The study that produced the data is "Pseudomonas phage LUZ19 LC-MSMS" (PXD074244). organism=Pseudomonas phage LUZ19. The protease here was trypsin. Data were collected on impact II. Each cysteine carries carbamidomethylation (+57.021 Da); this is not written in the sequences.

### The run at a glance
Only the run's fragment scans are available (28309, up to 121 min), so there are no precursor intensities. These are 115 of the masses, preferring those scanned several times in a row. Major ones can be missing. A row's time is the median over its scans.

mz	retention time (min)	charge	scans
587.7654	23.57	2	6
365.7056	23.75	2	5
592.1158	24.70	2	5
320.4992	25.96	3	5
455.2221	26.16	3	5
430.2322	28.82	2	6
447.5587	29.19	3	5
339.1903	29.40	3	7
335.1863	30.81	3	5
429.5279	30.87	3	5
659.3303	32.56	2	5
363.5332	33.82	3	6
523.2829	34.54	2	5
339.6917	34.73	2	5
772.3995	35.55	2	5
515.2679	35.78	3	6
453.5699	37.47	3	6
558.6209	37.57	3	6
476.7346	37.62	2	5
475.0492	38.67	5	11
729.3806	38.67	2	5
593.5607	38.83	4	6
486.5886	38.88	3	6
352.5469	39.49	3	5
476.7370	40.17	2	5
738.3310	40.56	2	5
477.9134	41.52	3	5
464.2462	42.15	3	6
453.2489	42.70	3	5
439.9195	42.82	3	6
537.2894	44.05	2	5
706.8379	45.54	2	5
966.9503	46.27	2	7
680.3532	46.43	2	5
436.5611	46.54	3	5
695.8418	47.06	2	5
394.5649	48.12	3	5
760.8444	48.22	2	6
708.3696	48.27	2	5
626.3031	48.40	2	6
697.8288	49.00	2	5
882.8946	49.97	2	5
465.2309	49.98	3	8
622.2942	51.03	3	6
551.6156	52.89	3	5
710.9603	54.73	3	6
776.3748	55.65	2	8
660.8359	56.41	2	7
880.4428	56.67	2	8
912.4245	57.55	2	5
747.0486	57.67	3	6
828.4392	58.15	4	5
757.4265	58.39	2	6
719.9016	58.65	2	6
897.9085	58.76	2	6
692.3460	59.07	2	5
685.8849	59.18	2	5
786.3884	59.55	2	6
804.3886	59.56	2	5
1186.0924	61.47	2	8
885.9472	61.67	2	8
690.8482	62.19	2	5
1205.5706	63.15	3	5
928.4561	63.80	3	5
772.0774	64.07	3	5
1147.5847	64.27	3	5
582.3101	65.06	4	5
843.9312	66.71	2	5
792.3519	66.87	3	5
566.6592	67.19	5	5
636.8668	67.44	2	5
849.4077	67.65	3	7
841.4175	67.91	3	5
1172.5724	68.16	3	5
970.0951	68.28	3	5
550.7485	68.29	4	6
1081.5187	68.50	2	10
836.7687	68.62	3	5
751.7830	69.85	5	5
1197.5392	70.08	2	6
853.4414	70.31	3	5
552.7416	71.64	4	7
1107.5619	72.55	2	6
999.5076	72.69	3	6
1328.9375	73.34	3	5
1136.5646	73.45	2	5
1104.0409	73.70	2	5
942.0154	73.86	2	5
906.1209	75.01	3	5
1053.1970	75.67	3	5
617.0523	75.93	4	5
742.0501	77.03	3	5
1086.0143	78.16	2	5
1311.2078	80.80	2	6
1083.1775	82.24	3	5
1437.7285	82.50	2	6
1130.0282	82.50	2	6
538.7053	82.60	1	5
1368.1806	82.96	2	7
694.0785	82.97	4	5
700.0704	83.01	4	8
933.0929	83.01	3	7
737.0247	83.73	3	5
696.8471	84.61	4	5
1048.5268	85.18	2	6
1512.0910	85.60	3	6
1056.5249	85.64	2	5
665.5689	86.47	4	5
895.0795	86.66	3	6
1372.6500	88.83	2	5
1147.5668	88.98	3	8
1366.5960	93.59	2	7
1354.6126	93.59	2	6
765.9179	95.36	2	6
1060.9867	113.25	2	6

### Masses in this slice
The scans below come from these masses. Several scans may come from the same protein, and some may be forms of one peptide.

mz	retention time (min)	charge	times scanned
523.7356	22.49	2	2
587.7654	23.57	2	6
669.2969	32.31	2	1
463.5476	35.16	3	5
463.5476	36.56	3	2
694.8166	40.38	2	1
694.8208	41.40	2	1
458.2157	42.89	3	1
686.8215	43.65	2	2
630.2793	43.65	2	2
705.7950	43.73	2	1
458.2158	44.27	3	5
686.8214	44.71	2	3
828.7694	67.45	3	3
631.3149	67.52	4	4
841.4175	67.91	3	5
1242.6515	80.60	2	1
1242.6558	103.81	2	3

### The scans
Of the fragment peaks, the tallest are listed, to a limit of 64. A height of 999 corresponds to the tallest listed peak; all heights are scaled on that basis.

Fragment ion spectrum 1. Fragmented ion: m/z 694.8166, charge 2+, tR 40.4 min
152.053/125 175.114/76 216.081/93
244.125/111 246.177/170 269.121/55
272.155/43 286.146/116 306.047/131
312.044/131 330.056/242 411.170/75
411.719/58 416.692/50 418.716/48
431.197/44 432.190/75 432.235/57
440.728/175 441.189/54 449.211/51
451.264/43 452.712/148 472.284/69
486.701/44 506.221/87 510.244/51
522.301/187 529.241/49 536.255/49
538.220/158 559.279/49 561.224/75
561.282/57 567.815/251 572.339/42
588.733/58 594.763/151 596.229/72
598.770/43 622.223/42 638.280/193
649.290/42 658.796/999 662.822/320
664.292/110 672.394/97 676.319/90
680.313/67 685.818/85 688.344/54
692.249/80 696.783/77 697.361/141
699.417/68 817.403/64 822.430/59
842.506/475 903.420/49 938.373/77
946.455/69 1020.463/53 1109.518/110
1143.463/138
Peak assignments:
- y(2), 246.177
- b(4), 451.264
- y(9)-CH4SO++, 506.221
- y(9)++, 538.220
- y(5), 561.282
- y(10)++, 594.763
- y(11)++, 638.280
- parent-CH4SO++, 662.822
- y(6), 676.319
- parent-H2O++, 685.818
- y(8), 938.373
- b(10), 1143.463
What it could be:
* ISLHDM[Oxidation]DEADVK 99%
From: Phage particle protein (gp47, A9J7E3)

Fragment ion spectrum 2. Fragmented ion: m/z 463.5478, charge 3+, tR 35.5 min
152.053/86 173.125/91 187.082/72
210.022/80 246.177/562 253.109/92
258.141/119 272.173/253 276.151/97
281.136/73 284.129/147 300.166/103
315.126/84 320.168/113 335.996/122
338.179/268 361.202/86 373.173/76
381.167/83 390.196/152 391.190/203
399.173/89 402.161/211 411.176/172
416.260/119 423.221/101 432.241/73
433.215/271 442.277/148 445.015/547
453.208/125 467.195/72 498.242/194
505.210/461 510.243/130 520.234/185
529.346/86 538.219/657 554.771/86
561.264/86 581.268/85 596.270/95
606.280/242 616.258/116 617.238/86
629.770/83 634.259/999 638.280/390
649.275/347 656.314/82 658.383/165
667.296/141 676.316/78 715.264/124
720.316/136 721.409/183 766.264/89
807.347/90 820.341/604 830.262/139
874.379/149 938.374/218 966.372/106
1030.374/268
The same neutral mass as scan 1, in a different charge state, but 5 min earlier. The peaks in common include scan 1's y(2), y(6), y(8), y(9)++ and y(11)++.
Peak assignments:
- y(2), 246.177
- y(3), 361.202
- y(4), 432.241
- y(9)++, 538.219
- y(11)-CH4SO++, 606.280
- y(11)-NH3++, 629.770
- y(11)++, 638.280
- y(6), 676.316
- y(8)-CH4SO, 874.379
- y(8), 938.374
What it could be:
* ISLHDM[Oxidation]DEADVK 99%
From: Phage particle protein (gp47, A9J7E3)

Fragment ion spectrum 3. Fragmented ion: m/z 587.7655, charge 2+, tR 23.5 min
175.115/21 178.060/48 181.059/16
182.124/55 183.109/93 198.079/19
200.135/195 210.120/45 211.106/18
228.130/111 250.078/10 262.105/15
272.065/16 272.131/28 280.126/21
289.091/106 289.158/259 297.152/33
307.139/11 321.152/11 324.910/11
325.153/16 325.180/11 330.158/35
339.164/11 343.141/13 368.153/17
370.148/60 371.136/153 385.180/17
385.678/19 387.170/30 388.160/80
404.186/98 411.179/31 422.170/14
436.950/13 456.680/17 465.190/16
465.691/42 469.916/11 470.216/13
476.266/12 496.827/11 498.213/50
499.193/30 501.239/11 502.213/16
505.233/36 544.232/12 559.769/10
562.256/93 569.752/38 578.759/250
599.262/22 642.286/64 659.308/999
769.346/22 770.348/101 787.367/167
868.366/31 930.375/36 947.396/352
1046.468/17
Peak assignments:
- b(2)-H2O, 210.120
- b(2)-NH3, 211.106
- b(2), 228.130
- y(2)-NH3, 272.131
- y(2), 289.158
- y(6)-H2O++, 321.152
- y(6)++, 330.158
- b(3)-H2O, 370.148
- b(3)-NH3, 371.136
- y(7)-H2O++, 385.180
- y(7)-NH3++, 385.678
- b(3), 388.160
- y(3), 404.186
- y(8)-H2O++, 465.190
- y(8)-NH3++, 465.691
- b(4)-H2O, 498.213
- b(4)-NH3, 499.193
- y(4), 505.233
- y(5), 562.256
- parent-H2O++, 578.759
- y(6)-NH3, 642.286
- y(6), 659.308
- y(7)-H2O, 769.346
- y(7)-NH3, 770.348
- y(7), 787.367
- b(8)-H2O, 868.366
- y(8)-NH3, 930.375
- y(8), 947.396
- y(9), 1046.468
What it could be:
* QVCQPGTDNR 99%
From: Phage particle protein (gp47, A9J7E3)

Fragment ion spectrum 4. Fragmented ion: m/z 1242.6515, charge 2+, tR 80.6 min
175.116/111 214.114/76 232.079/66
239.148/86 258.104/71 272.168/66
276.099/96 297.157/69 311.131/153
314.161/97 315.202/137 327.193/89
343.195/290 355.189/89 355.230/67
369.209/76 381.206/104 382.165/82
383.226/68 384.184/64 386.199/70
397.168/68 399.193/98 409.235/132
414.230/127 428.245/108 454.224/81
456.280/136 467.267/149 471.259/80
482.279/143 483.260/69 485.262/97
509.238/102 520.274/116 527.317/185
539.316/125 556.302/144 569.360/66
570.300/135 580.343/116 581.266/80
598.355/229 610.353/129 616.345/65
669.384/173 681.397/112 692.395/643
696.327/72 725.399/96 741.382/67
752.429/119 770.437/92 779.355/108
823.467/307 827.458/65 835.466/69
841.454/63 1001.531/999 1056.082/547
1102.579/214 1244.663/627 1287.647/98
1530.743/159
Peak assignments:
- a(4), 315.202
- b(4), 343.195
- internal-AVIA, 355.230
- y(3), 381.206
- internal-PLTA, 383.226
- b(5), 456.280
- internal-PPDPL, 520.274
- b(6), 527.317
- b(7)-H2O, 580.343
- b(7), 598.355
- b(8), 669.384
- y(6), 692.395
- b(9)-H2O, 752.429
- b(9), 770.437
- b(10)-H2O, 823.467
- y(9), 1001.531
- y(10), 1102.579
- y(13), 1287.647
- y(16), 1530.743
What it could be:
* ATAVIAAATALGGEGGATPPDPLTAYK 90%
From: Phage particle protein (gp47, A9J7E3)

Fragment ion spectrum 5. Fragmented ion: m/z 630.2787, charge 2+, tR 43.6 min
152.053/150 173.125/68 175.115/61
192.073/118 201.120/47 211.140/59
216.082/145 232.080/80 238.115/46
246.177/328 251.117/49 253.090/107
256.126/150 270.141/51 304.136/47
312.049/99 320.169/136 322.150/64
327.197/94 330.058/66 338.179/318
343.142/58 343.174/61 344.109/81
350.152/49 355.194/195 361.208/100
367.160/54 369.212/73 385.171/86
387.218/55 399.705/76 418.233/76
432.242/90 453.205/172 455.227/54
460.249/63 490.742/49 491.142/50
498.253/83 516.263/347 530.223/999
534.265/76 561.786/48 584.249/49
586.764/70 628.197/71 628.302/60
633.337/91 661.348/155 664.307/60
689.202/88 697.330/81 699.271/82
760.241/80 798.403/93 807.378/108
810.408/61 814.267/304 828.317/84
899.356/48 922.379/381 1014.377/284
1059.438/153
Compared with scan 1, this peptide measures about 129.08 Da lighter. Shared peaks include that scan's y(2). Shifted by that mass, divided by the ion's charge: that scan's b(10) to 1014.377 (b(9) here), y(10)++ to 530.223 (y(9)++ here).
Peak assignments:
- a(2), 173.125
- b(2), 201.120
- y(2), 246.177
- b(3)-H2O, 320.169
- b(3), 338.179
- y(3), 361.208
- y(4), 432.242
- b(4), 453.205
- internal-DMDE, 491.142
- y(9)++, 530.223
- b(5), 584.249
- y(10)++, 586.764
- b(6), 699.271
- b(7), 828.317
- b(8), 899.356
- y(8), 922.379
- b(9), 1014.377
- y(9), 1059.438
What it could be:
* SLHDMDEADVK 99%
From: Phage particle protein (gp47, A9J7E3)

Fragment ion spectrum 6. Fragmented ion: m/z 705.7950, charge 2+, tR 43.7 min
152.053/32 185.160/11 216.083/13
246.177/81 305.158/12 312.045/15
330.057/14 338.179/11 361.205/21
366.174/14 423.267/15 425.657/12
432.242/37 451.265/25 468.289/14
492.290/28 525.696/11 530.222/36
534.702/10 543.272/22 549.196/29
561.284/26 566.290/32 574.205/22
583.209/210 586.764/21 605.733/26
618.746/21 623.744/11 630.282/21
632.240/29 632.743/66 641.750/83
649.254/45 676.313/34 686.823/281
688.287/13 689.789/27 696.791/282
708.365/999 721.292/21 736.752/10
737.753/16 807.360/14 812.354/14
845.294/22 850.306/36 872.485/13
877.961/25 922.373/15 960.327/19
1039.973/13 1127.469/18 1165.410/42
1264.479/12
Against scan 2, the neutral mass is about 21.95 Da heavier. Recurring here: scan 2's y(2), y(3), y(4) and y(6). Moved by the same mass, divided by the ion's charge: scan 2's y(8) to 960.327, y(9)++ to 549.196, y(11)++ to 649.254.
Peak assignments:
- y(2), 246.177
- internal-SLH, 338.179
- y(3), 361.205
- a(4), 423.267
- b(7)++, 425.657
- y(4), 432.242
- b(4), 451.265
- b(9)++, 525.696
- y(5)-H2O, 543.272
- y(9)++, 549.196
- y(5), 561.284
- b(10)-H2O++, 574.205
- b(10)++, 583.209
- y(10)++, 605.733
- b(11)-H2O++, 623.744
- b(11)++, 632.743
- y(11)++, 649.254
- y(6), 676.313
- parent-H2O++, 696.791
- y(7), 807.360
- b(7), 850.306
- y(8), 960.327
- b(10), 1165.410
- b(11), 1264.479
What it could be:
* ISLHDMDEADVK plus a calcium ion in place of two protons (+37.947 Da), site not determined 90%
From: Phage particle protein (gp47, A9J7E3)

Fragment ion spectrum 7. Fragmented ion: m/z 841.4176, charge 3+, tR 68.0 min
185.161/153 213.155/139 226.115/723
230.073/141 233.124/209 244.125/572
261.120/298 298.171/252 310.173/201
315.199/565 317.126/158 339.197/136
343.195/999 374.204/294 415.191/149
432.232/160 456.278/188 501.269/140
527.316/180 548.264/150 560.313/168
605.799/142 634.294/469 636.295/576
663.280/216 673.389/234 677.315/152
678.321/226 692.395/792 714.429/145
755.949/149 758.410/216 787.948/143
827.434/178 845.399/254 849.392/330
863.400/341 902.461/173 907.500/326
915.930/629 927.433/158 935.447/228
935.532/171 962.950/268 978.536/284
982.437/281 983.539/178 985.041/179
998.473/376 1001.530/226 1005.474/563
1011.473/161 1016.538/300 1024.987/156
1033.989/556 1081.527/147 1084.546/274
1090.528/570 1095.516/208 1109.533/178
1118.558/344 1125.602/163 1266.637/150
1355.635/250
Peak assignments:
- b(3)-H2O, 226.115
- y(4)-NH3++, 233.124
- b(3), 244.125
- y(5)++, 298.171
- y(2), 310.173
- a(4), 315.199
- b(4), 343.195
- b(5), 456.278
- y(9)++, 501.269
- b(6), 527.316
- y(6), 692.395
- y(19)++, 927.433
- y(20)++, 962.950
- y(21)++, 998.473
- y(9), 1001.530
- y(22)-H2O++, 1024.987
- y(22)++, 1033.989
- y(23)-H2O++, 1081.527
- y(10)-H2O, 1084.546
- y(23)++, 1090.528
What it could be:
* ATAVIAAATALGGEGGATPPDPLTAYK with a calcium ion in place of two protons (+37.947 Da) (unlocalised) 40%
From: Phage particle protein (gp47, A9J7E3), if the peptide is right

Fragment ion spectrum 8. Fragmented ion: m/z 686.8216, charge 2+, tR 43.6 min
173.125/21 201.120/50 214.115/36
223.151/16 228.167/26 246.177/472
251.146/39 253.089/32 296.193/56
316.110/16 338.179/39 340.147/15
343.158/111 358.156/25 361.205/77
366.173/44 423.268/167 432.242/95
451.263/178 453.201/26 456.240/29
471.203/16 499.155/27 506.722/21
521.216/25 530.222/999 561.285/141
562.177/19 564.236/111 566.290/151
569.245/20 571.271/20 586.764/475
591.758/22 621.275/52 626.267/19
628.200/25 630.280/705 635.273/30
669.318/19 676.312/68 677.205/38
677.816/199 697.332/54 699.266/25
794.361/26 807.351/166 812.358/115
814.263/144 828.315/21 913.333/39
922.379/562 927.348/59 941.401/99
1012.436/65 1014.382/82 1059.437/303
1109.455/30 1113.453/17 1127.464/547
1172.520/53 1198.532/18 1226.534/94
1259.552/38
Relative to scan 1, this peptide measures about 15.99 Da lighter. The peaks in common include that scan's b(4), y(2), y(5) and y(6). Moved by the same mass, divided by the ion's charge: that scan's b(10) to 1127.464, y(8) to 922.379, y(9)++ to 530.222, y(10)++ to 586.764, y(11)++ to 630.280.
Peak assignments:
- a(2), 173.125
- b(2), 201.120
- y(2)-H2O, 228.167
- y(2), 246.177
- b(3)-H2O, 296.193
- internal-DEA, 316.110
- internal-SLH, 338.179
- y(3), 361.205
- internal-LHD, 366.173
- a(4), 423.268
- y(4), 432.242
- b(4), 451.263
- b(8)++, 471.203
- internal-HDMD, 499.155
- b(9)++, 506.722
- y(9)-H2O++, 521.216
- y(9)++, 530.222
- y(5), 561.285
- b(10)++, 564.236
- b(5), 566.290
- y(10)++, 586.764
- y(11)-H2O++, 621.275
- y(11)++, 630.280
- y(6), 676.312
- parent-H2O++, 677.816
- b(6), 697.332
- y(7), 807.351
- b(7), 812.358
- y(8), 922.379
- b(8), 941.401
- b(9), 1012.436
- y(9), 1059.437
- b(10)-H2O, 1109.455
- b(10), 1127.464
- y(10), 1172.520
- a(11), 1198.532
- b(11), 1226.534
- y(11), 1259.552
What it could be:
* ISLHDMDEADVK 99%
From: Phage particle protein (gp47, A9J7E3)

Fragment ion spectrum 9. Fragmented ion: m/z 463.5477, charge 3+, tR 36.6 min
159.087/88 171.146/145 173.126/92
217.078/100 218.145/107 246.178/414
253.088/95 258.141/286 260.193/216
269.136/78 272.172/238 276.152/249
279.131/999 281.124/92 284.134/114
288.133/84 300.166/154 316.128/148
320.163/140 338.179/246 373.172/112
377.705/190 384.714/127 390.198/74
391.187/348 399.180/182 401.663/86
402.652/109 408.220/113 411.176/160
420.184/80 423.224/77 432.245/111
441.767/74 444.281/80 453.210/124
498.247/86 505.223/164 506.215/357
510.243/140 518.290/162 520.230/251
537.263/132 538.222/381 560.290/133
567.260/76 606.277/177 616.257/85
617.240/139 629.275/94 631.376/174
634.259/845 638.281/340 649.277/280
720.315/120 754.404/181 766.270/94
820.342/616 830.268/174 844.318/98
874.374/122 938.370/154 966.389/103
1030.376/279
Same precursor as scan 2. Shared peaks include scan 2's y(2), y(4), y(8), y(9)++ and y(11)++.
Peak assignments:
- a(2), 173.126
- y(2), 246.178
- y(4), 432.245
- y(9)++, 538.222
- y(11)-CH4SO++, 606.277
- y(11)-H2O++, 629.275
- y(11)++, 638.281
- y(8)-CH4SO, 874.374
- y(8), 938.370
What it could be:
* ISLHDM[Oxidation]DEADVK 90%
From: Phage particle protein (gp47, A9J7E3)

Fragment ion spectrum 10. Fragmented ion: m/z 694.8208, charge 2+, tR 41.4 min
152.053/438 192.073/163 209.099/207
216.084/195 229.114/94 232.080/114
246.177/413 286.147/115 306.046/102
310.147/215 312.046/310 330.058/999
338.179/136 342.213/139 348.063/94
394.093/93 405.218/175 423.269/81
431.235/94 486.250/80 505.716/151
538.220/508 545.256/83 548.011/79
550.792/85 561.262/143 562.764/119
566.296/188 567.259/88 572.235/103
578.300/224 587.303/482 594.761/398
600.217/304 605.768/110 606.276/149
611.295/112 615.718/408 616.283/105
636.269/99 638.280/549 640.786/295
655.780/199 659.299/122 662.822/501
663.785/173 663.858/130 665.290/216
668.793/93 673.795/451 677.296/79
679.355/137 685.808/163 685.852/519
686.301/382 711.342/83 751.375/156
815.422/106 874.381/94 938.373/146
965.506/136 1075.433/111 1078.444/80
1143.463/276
The same neutral mass as scan 2, in a different charge state, but 6 min later. The peaks in common include that scan's y(2), y(8), y(9)++ and y(11)++.
Peak assignments:
- y(2), 246.177
- internal-SLH, 338.179
- b(9)-H2O++, 505.716
- y(9)++, 538.220
- y(10)-CH4SO++, 562.764
- b(5), 566.296
- b(10)++, 572.235
- y(10)++, 594.761
- y(11)-CH4SO++, 606.276
- y(11)++, 638.280
- y(6)-NH3, 659.299
- parent-CH4SO++, 662.822
- parent-H2O++, 685.808
- parent-NH3++, 686.301
- y(8)-CH4SO, 874.381
- y(8), 938.373
- y(9), 1075.433
- b(10), 1143.463
What it could be:
* ISLHDM[Oxidation]DEADVK 99%
From: Phage particle protein (gp47, A9J7E3)

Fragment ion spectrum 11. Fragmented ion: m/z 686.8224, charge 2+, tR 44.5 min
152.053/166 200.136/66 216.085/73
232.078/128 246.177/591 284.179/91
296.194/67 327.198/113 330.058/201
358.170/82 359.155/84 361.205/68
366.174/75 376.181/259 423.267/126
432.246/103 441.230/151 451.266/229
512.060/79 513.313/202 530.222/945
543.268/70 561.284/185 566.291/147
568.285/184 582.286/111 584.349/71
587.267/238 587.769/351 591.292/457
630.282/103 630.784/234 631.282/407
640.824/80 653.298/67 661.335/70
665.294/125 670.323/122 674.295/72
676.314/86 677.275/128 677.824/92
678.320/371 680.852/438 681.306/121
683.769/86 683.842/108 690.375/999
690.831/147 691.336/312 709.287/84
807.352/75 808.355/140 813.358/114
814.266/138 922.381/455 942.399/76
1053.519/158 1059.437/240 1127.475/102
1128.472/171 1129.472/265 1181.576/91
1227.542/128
The same precursor as scan 8. Shared peaks include scan 8's y(4), y(5), y(6), y(7), y(8), y(9), y(9)++ and y(11)++.
Peak assignments:
- y(2), 246.177
- b(3)-H2O, 296.194
- y(3), 361.205
- internal-LHD, 366.174
- a(4), 423.267
- y(4), 432.246
- b(4), 451.266
- y(9)++, 530.222
- y(5)-H2O, 543.268
- y(5), 561.284
- b(5), 566.291
- y(11)++, 630.282
- y(6), 676.314
- parent-H2O++, 677.824
- y(7), 807.352
- y(8), 922.381
- y(9), 1059.437
- b(10), 1127.475
What it could be:
* ISLHDMDEADVK 99%
From: Phage particle protein (gp47, A9J7E3)

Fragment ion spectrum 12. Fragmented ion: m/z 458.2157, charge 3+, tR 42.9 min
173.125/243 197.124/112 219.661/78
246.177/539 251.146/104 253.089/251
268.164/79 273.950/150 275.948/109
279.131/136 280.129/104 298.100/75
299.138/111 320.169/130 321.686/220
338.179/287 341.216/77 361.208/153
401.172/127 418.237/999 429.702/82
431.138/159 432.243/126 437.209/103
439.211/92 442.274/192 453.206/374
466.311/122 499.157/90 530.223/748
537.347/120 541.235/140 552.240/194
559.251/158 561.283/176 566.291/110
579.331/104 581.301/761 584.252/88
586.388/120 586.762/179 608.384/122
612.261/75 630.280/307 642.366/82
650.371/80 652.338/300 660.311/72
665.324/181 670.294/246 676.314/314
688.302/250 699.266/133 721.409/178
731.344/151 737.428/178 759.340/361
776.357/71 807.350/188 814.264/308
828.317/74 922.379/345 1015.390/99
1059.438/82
The same neutral mass as scan 8, in a different charge state. Shared peaks include scan 8's y(5), y(6), y(7), y(8), y(9), y(9)++, y(10)++ and y(11)++.
Peak assignments:
- y(2), 246.177
- internal-SLH-H2O, 320.169
- internal-SLH, 338.179
- y(3), 361.208
- internal-DEAD, 431.138
- y(4), 432.243
- internal-SLHD, 453.206
- internal-HDMD, 499.157
- y(9)++, 530.223
- y(5), 561.283
- b(5), 566.291
- y(10)++, 586.762
- y(11)++, 630.280
- y(6), 676.314
- y(7), 807.350
- y(8), 922.379
- y(9), 1059.438
What it could be:
* ISLHDMDEADVK 99%
From: Phage particle protein (gp47, A9J7E3)

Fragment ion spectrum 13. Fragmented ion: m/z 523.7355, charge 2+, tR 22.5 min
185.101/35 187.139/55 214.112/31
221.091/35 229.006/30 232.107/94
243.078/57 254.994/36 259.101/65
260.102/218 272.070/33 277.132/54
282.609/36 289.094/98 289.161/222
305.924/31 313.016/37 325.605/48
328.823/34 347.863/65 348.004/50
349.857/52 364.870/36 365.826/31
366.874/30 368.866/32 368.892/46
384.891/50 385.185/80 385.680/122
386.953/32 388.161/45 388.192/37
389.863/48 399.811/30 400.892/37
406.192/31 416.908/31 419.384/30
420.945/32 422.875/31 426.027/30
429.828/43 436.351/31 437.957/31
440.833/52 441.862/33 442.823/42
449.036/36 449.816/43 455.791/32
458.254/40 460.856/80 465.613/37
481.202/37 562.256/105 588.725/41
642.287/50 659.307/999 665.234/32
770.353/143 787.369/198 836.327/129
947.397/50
Relative to scan 3, the neutral mass is about 128.06 Da lighter. Recurring here: scan 3's y(2), y(5), y(6), y(7) and y(8). Moved by the same mass: scan 3's b(3) to 260.102 (b(2) here).
Peak assignments:
- a(2), 232.107
- b(2), 260.102
- internal-CQ, 289.094
- y(2), 289.161
- y(7)-H2O++, 385.185
- b(3), 388.161
- y(5), 562.256
- y(6)-NH3, 642.287
- y(6), 659.307
- y(7), 787.369
- y(8), 947.397
What it could be:
* VCQPGTDNR 99%
From: Phage particle protein (gp47, A9J7E3)

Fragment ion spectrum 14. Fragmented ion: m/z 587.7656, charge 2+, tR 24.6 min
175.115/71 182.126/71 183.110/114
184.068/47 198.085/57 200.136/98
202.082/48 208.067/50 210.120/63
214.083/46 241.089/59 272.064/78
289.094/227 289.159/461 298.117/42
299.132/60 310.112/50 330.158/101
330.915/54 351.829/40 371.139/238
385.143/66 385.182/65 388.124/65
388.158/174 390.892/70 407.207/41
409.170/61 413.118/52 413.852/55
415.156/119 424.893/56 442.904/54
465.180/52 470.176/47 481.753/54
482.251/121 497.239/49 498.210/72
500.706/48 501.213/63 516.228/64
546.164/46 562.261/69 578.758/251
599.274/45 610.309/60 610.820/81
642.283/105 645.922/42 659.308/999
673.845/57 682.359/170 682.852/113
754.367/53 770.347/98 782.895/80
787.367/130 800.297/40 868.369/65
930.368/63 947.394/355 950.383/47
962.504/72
The same precursor as scan 3. The peaks in common include that scan's b(3), y(2), y(5), y(6), y(6)++, y(7) and y(8).
Peak assignments:
- a(2), 200.136
- b(2)-H2O, 210.120
- internal-CQ, 289.094
- y(2), 289.159
- y(6)++, 330.158
- b(3)-NH3, 371.139
- y(7)-H2O++, 385.182
- b(3), 388.158
- b(4)-H2O, 498.210
- b(4), 516.228
- y(5), 562.261
- parent-H2O++, 578.758
- y(6)-NH3, 642.283
- y(6), 659.308
- y(7)-NH3, 770.347
- y(7), 787.367
- b(8)-H2O, 868.369
- y(8)-NH3, 930.368
- y(8), 947.394
What it could be:
* QVCQPGTDNR 99%
From: Phage particle protein (gp47, A9J7E3)

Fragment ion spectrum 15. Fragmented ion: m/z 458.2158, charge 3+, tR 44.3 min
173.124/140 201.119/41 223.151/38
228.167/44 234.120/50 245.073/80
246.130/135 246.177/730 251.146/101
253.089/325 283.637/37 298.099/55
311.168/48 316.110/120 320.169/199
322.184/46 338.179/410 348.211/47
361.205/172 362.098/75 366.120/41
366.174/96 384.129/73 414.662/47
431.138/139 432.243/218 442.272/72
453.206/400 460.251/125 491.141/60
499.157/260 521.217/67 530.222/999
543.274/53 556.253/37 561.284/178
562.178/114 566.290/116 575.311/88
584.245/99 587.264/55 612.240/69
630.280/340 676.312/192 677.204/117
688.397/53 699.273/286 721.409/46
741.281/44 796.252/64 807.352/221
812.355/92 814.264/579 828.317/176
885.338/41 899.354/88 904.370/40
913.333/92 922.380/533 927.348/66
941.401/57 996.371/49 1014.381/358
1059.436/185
The same precursor as scan 12. Recurring here: that scan's y(4), y(5), y(6), y(7), y(8), y(9), y(9)++ and y(11)++.
Peak assignments:
- y(2), 246.177
- internal-DEA-H2O, 298.099
- internal-DEA, 316.110
- internal-SLH-H2O, 320.169
- internal-SLH, 338.179
- y(3), 361.205
- internal-DMD, 362.098
- internal-LHD, 366.174
- internal-HDM, 384.129
- internal-DEAD, 431.138
- y(4), 432.243
- internal-SLHD, 453.206
- internal-DMDE, 491.141
- internal-HDMD, 499.157
- y(9)-H2O++, 521.217
- y(9)++, 530.222
- y(5)-H2O, 543.274
- y(5), 561.284
- b(5), 566.290
- y(11)++, 630.280
- y(6), 676.312
- y(7), 807.352
- b(7), 812.355
- y(8)-H2O, 904.370
- y(8), 922.380
- b(8), 941.401
- y(9), 1059.436
What it could be:
* ISLHDMDEADVK 99%
From: Phage particle protein (gp47, A9J7E3)

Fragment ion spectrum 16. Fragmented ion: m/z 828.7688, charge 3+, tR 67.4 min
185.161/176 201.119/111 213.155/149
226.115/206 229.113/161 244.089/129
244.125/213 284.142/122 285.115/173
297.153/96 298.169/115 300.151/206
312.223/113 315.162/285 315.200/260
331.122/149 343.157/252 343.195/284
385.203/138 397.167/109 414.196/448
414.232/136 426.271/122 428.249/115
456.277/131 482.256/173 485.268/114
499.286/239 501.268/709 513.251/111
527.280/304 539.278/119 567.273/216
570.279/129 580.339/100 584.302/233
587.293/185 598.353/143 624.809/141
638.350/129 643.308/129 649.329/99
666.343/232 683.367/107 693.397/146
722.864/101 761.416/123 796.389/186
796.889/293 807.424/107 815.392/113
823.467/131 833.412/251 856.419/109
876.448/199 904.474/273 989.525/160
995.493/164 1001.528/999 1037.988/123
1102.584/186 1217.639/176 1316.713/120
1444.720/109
Same neutral mass as scan 4, at another charge, but 13 min earlier. Recurring here: that scan's b(4), b(5), b(7), y(9) and y(10).
Peak assignments:
- b(3)-H2O, 226.115
- b(3), 244.125
- a(4), 315.200
- b(4), 343.195
- b(5), 456.277
- y(4), 482.256
- y(9)++, 501.268
- b(7)-H2O, 580.339
- b(7), 598.353
- y(7), 807.424
- b(10)-H2O, 823.467
- y(8), 904.474
- y(9), 1001.528
- y(10), 1102.584
What it could be:
* ATAVIAAATALGGEGGATPPDPLTAYK 90%
From: Phage particle protein (gp47, A9J7E3)

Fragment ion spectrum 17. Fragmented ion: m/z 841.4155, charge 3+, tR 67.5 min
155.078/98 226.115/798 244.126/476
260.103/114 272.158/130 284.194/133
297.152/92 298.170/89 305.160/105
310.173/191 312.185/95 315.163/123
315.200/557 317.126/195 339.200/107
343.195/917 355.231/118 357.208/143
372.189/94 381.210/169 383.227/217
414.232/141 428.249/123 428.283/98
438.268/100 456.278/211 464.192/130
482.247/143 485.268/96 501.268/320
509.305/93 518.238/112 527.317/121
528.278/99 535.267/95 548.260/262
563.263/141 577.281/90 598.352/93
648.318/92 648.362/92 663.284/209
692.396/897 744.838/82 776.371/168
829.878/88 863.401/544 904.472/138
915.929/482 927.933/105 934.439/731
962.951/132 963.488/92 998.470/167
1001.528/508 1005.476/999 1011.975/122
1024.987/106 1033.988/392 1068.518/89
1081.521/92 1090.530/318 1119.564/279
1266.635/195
Peak assignments:
- b(3)-H2O, 226.115
- b(3), 244.126
- internal-TAV, 272.158
- internal-AVI, 284.194
- y(2), 310.173
- internal-AAAT, 315.163
- a(4), 315.200
- b(4), 343.195
- internal-AVIA, 355.231
- y(3), 381.210
- internal-PLTA, 383.227
- a(5), 428.283
- b(5)-H2O, 438.268
- b(5), 456.278
- y(9)++, 501.268
- b(6)-H2O, 509.305
- b(6), 527.317
- b(7), 598.352
- y(6), 692.396
- y(8), 904.472
- y(20)++, 962.951
- y(21)++, 998.470
- y(9), 1001.528
- y(22)-H2O++, 1024.987
- y(22)++, 1033.988
- y(23)-H2O++, 1081.521
- y(23)++, 1090.530
What it could be:
* ATAVIAAATALGGEGGATPPDPLTAYK and a calcium ion in place of two protons (+37.947 Da), position not fixed by the fragments 40%
From: Phage particle protein (gp47, A9J7E3), if the peptide is right

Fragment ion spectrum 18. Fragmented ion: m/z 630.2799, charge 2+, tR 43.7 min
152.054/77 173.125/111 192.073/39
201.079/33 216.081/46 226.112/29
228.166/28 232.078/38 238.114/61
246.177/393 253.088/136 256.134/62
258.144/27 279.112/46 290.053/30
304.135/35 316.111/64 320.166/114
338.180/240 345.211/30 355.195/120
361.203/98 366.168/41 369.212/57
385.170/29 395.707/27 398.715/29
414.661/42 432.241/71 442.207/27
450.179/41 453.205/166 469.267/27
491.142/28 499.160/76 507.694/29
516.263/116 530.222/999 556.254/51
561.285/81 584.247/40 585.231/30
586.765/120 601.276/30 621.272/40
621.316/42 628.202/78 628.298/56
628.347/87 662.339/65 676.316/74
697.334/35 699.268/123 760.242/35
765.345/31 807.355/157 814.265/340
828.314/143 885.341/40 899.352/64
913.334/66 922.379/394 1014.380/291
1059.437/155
The same precursor as scan 5 and at about the same time. Recurring here: scan 5's b(9), y(2), y(3), y(4), y(8), y(9), y(9)++ and y(10)++.
Peak assignments:
- a(2), 173.125
- y(2), 246.177
- internal-DEA, 316.111
- b(3)-H2O, 320.166
- b(3), 338.180
- y(3), 361.203
- b(7)++, 414.661
- y(4), 432.241
- b(8)++, 450.179
- b(4), 453.205
- internal-DMDE, 491.142
- internal-HDMD, 499.160
- b(9)++, 507.694
- y(9)++, 530.222
- a(5), 556.254
- y(5), 561.285
- b(5), 584.247
- y(10)++, 586.765
- parent-H2O++, 621.272
- y(6), 676.316
- b(6), 699.268
- y(7), 807.355
- b(7), 828.314
- b(8), 899.352
- y(8), 922.379
- b(9), 1014.380
- y(9), 1059.437
What it could be:
* SLHDMDEADVK 99%
From: Phage particle protein (gp47, A9J7E3)

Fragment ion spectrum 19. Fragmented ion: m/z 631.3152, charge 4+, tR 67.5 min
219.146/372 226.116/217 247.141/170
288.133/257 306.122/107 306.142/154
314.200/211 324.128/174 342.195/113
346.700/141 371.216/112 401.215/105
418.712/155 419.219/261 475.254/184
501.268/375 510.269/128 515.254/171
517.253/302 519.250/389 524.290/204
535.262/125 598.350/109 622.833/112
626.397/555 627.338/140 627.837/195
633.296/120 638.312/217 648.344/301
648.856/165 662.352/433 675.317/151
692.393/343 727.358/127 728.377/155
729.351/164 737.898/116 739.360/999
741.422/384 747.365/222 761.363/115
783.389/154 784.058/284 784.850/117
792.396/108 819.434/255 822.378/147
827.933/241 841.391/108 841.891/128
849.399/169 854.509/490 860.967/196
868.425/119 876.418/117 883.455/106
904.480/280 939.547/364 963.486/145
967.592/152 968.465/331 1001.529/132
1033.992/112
Peak assignments:
- b(3)-H2O, 226.116
- y(6)++, 346.700
- y(9)++, 501.268
- b(7), 598.350
- y(6), 692.393
- y(16)++, 784.850
- y(17)++, 841.391
- y(17)++ iso1, 841.891
- y(8), 904.480
- y(9), 1001.529
- y(22)++, 1033.992
What it could be:
* ATAVIAAATALGGEGGATPPDPLTAYK, carrying a calcium ion in place of two protons (+37.947 Da) at an undetermined site 40%
From: Phage particle protein (gp47, A9J7E3), if the peptide is right

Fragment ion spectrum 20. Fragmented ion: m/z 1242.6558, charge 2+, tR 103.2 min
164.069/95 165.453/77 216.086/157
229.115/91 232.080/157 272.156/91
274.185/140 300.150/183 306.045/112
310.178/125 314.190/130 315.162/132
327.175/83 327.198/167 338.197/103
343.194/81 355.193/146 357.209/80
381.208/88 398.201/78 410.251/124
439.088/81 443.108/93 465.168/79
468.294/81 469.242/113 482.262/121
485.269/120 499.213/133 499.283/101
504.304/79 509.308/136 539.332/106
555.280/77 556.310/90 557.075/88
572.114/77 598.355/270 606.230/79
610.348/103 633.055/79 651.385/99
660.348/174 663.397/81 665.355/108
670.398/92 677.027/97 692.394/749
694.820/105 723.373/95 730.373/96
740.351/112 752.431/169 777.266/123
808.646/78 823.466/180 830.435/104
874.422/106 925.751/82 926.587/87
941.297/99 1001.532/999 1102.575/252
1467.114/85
Same precursor as scan 4, but 23 min later. Shared peaks include scan 4's b(4), b(7), y(3), y(6), y(9) and y(10).
Peak assignments:
- y(2), 310.178
- b(4), 343.194
- y(3), 381.208
- y(4), 482.262
- b(6)-H2O, 509.308
- b(7), 598.355
- b(8)-H2O, 651.385
- y(6), 692.394
- b(9)-H2O, 752.431
- b(10)-H2O, 823.466
- y(9), 1001.532
- y(10), 1102.575
What it could be:
* ATAVIAAATALGGEGGATPPDPLTAYK 90%
From: Phage particle protein (gp47, A9J7E3)

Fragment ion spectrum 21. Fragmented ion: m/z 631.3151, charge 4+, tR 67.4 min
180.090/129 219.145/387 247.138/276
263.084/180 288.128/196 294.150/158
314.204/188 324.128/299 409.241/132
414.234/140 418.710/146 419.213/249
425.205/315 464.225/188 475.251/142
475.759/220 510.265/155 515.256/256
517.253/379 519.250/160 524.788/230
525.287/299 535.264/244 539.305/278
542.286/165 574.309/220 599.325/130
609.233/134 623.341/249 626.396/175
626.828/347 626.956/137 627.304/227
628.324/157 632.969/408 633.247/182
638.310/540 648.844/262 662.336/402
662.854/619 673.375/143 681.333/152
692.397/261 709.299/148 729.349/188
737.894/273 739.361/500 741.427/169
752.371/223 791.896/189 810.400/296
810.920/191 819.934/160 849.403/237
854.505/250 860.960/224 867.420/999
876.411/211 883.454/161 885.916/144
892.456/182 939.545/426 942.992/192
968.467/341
Peak assignments:
- y(6), 692.397
What it could be:
* ATAVIAAATALGGEGGATPPDPLTAYK with a calcium ion in place of two protons (+37.947 Da) (unlocalised) 25%
From: Phage particle protein (gp47, A9J7E3), if the peptide is right

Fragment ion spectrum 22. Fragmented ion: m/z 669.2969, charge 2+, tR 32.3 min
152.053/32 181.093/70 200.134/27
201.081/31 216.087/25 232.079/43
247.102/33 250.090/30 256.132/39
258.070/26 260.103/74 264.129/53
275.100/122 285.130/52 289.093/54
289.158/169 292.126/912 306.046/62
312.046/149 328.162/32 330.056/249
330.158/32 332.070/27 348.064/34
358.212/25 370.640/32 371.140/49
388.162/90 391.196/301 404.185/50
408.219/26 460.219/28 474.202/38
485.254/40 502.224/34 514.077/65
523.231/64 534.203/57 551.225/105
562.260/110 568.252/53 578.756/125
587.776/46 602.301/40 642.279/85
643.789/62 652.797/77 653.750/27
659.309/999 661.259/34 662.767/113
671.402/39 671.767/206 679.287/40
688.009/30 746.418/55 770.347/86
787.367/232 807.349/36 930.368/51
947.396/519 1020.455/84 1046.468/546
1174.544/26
Relative to scan 14, this peptide measures about 163.06 Da heavier. Shared peaks include scan 14's y(2), y(5), y(6), y(6)++, y(7) and y(8). Moved by the same mass: scan 14's b(3) to 551.225 (b(4) here), b(4) to 679.287 (b(5) here).
Peak assignments:
- internal-VC, 260.103
- b(2)-NH3, 275.100
- y(2), 289.158
- b(2), 292.126
- y(6)++, 330.158
- internal-QVC, 388.162
- b(3), 391.196
- y(3), 404.185
- y(8)++, 474.202
- a(4), 523.231
- b(4)-NH3, 534.203
- b(4), 551.225
- y(5), 562.260
- y(10)-H2O++, 578.756
- y(6)-NH3, 642.279
- y(6), 659.309
- b(5), 679.287
- y(7)-NH3, 770.347
- y(7), 787.367
- y(8)-NH3, 930.368
- y(8), 947.396
- y(9), 1046.468
What it could be:
* YQVCQPGTDNR 99%
From: Phage particle protein (gp47, A9J7E3)

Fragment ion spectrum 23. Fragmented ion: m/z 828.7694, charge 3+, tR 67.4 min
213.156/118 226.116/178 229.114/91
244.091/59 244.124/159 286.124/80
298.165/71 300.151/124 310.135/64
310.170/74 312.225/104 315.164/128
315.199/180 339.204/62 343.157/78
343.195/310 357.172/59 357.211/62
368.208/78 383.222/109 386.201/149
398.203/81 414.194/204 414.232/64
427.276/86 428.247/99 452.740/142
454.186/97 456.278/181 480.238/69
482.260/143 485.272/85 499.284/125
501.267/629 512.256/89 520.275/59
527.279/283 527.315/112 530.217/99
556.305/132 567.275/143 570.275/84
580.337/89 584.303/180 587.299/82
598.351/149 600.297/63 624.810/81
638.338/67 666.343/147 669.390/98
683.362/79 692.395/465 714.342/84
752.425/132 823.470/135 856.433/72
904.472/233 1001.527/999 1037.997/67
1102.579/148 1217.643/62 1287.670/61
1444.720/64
Same precursor as scan 16 and at about the same time. Recurring here: scan 16's b(4), b(5), b(7), y(4), y(8), y(9), y(9)++ and y(10).
Peak assignments:
- b(3)-H2O, 226.116
- internal-GGE, 244.091
- b(3), 244.124
- internal-PPD, 310.135
- y(2), 310.170
- internal-AAAT, 315.164
- a(4), 315.199
- b(4), 343.195
- internal-LGGE, 357.172
- internal-ATAL, 357.211
- y(8)++, 452.740
- b(5), 456.278
- y(4), 482.260
- y(9)++, 501.267
- internal-PPDPL, 520.275
- b(6), 527.315
- b(7)-H2O, 580.337
- y(11)++, 587.299
- b(7), 598.351
- b(8), 669.390
- y(6), 692.395
- b(9)-H2O, 752.425
- b(10)-H2O, 823.470
- y(8), 904.472
- y(9), 1001.527
- y(10), 1102.579
What it could be:
* ATAVIAAATALGGEGGATPPDPLTAYK 99%
From: Phage particle protein (gp47, A9J7E3)

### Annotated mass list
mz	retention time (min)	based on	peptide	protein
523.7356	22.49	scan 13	VCQPGTDNR	gp47
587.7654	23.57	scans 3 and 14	QVCQPGTDNR	gp47
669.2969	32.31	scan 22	YQVCQPGTDNR	gp47
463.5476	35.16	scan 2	ISLHDM[Oxidation]DEADVK	gp47
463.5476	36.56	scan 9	ISLHDM[Oxidation]DEADVK	gp47
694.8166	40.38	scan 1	ISLHDM[Oxidation]DEADVK	gp47
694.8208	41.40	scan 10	ISLHDM[Oxidation]DEADVK	gp47
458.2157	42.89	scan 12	ISLHDMDEADVK	gp47
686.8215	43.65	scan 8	ISLHDMDEADVK	gp47
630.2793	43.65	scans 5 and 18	SLHDMDEADVK	gp47
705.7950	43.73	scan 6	ISLHDMDEADVK, carrying a calcium ion in place of two protons (+37.947 Da) at an undetermined site	gp47
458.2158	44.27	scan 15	ISLHDMDEADVK	gp47
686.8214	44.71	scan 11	ISLHDMDEADVK	gp47
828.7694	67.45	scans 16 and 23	ATAVIAAATALGGEGGATPPDPLTAYK	gp47
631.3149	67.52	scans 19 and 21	ATAVIAAATALGGEGGATPPDPLTAYK + a calcium ion in place of two protons (+37.947 Da) (site open) (only a guess)	gp47, if the peptide is right
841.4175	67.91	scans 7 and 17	ATAVIAAATALGGEGGATPPDPLTAYK plus a calcium ion in place of two protons (+37.947 Da), site not determined (only a guess)	gp47, if the peptide is right
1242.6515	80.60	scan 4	ATAVIAAATALGGEGGATPPDPLTAYK	gp47
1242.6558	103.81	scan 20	ATAVIAAATALGGEGGATPPDPLTAYK	gp47

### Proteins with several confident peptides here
- Scans 1, 2, 3, 4, 5, 6, 8, 9, 10, 11, 12, 13, 14, 15, 16, 18, 20, 22 and 23: 6 peptides of Phage particle protein (gp47, A9J7E3). These scans cover residues 19-41 and 44-70 of its 104 residues. Scans 7, 17, 19 and 21 may belong here too.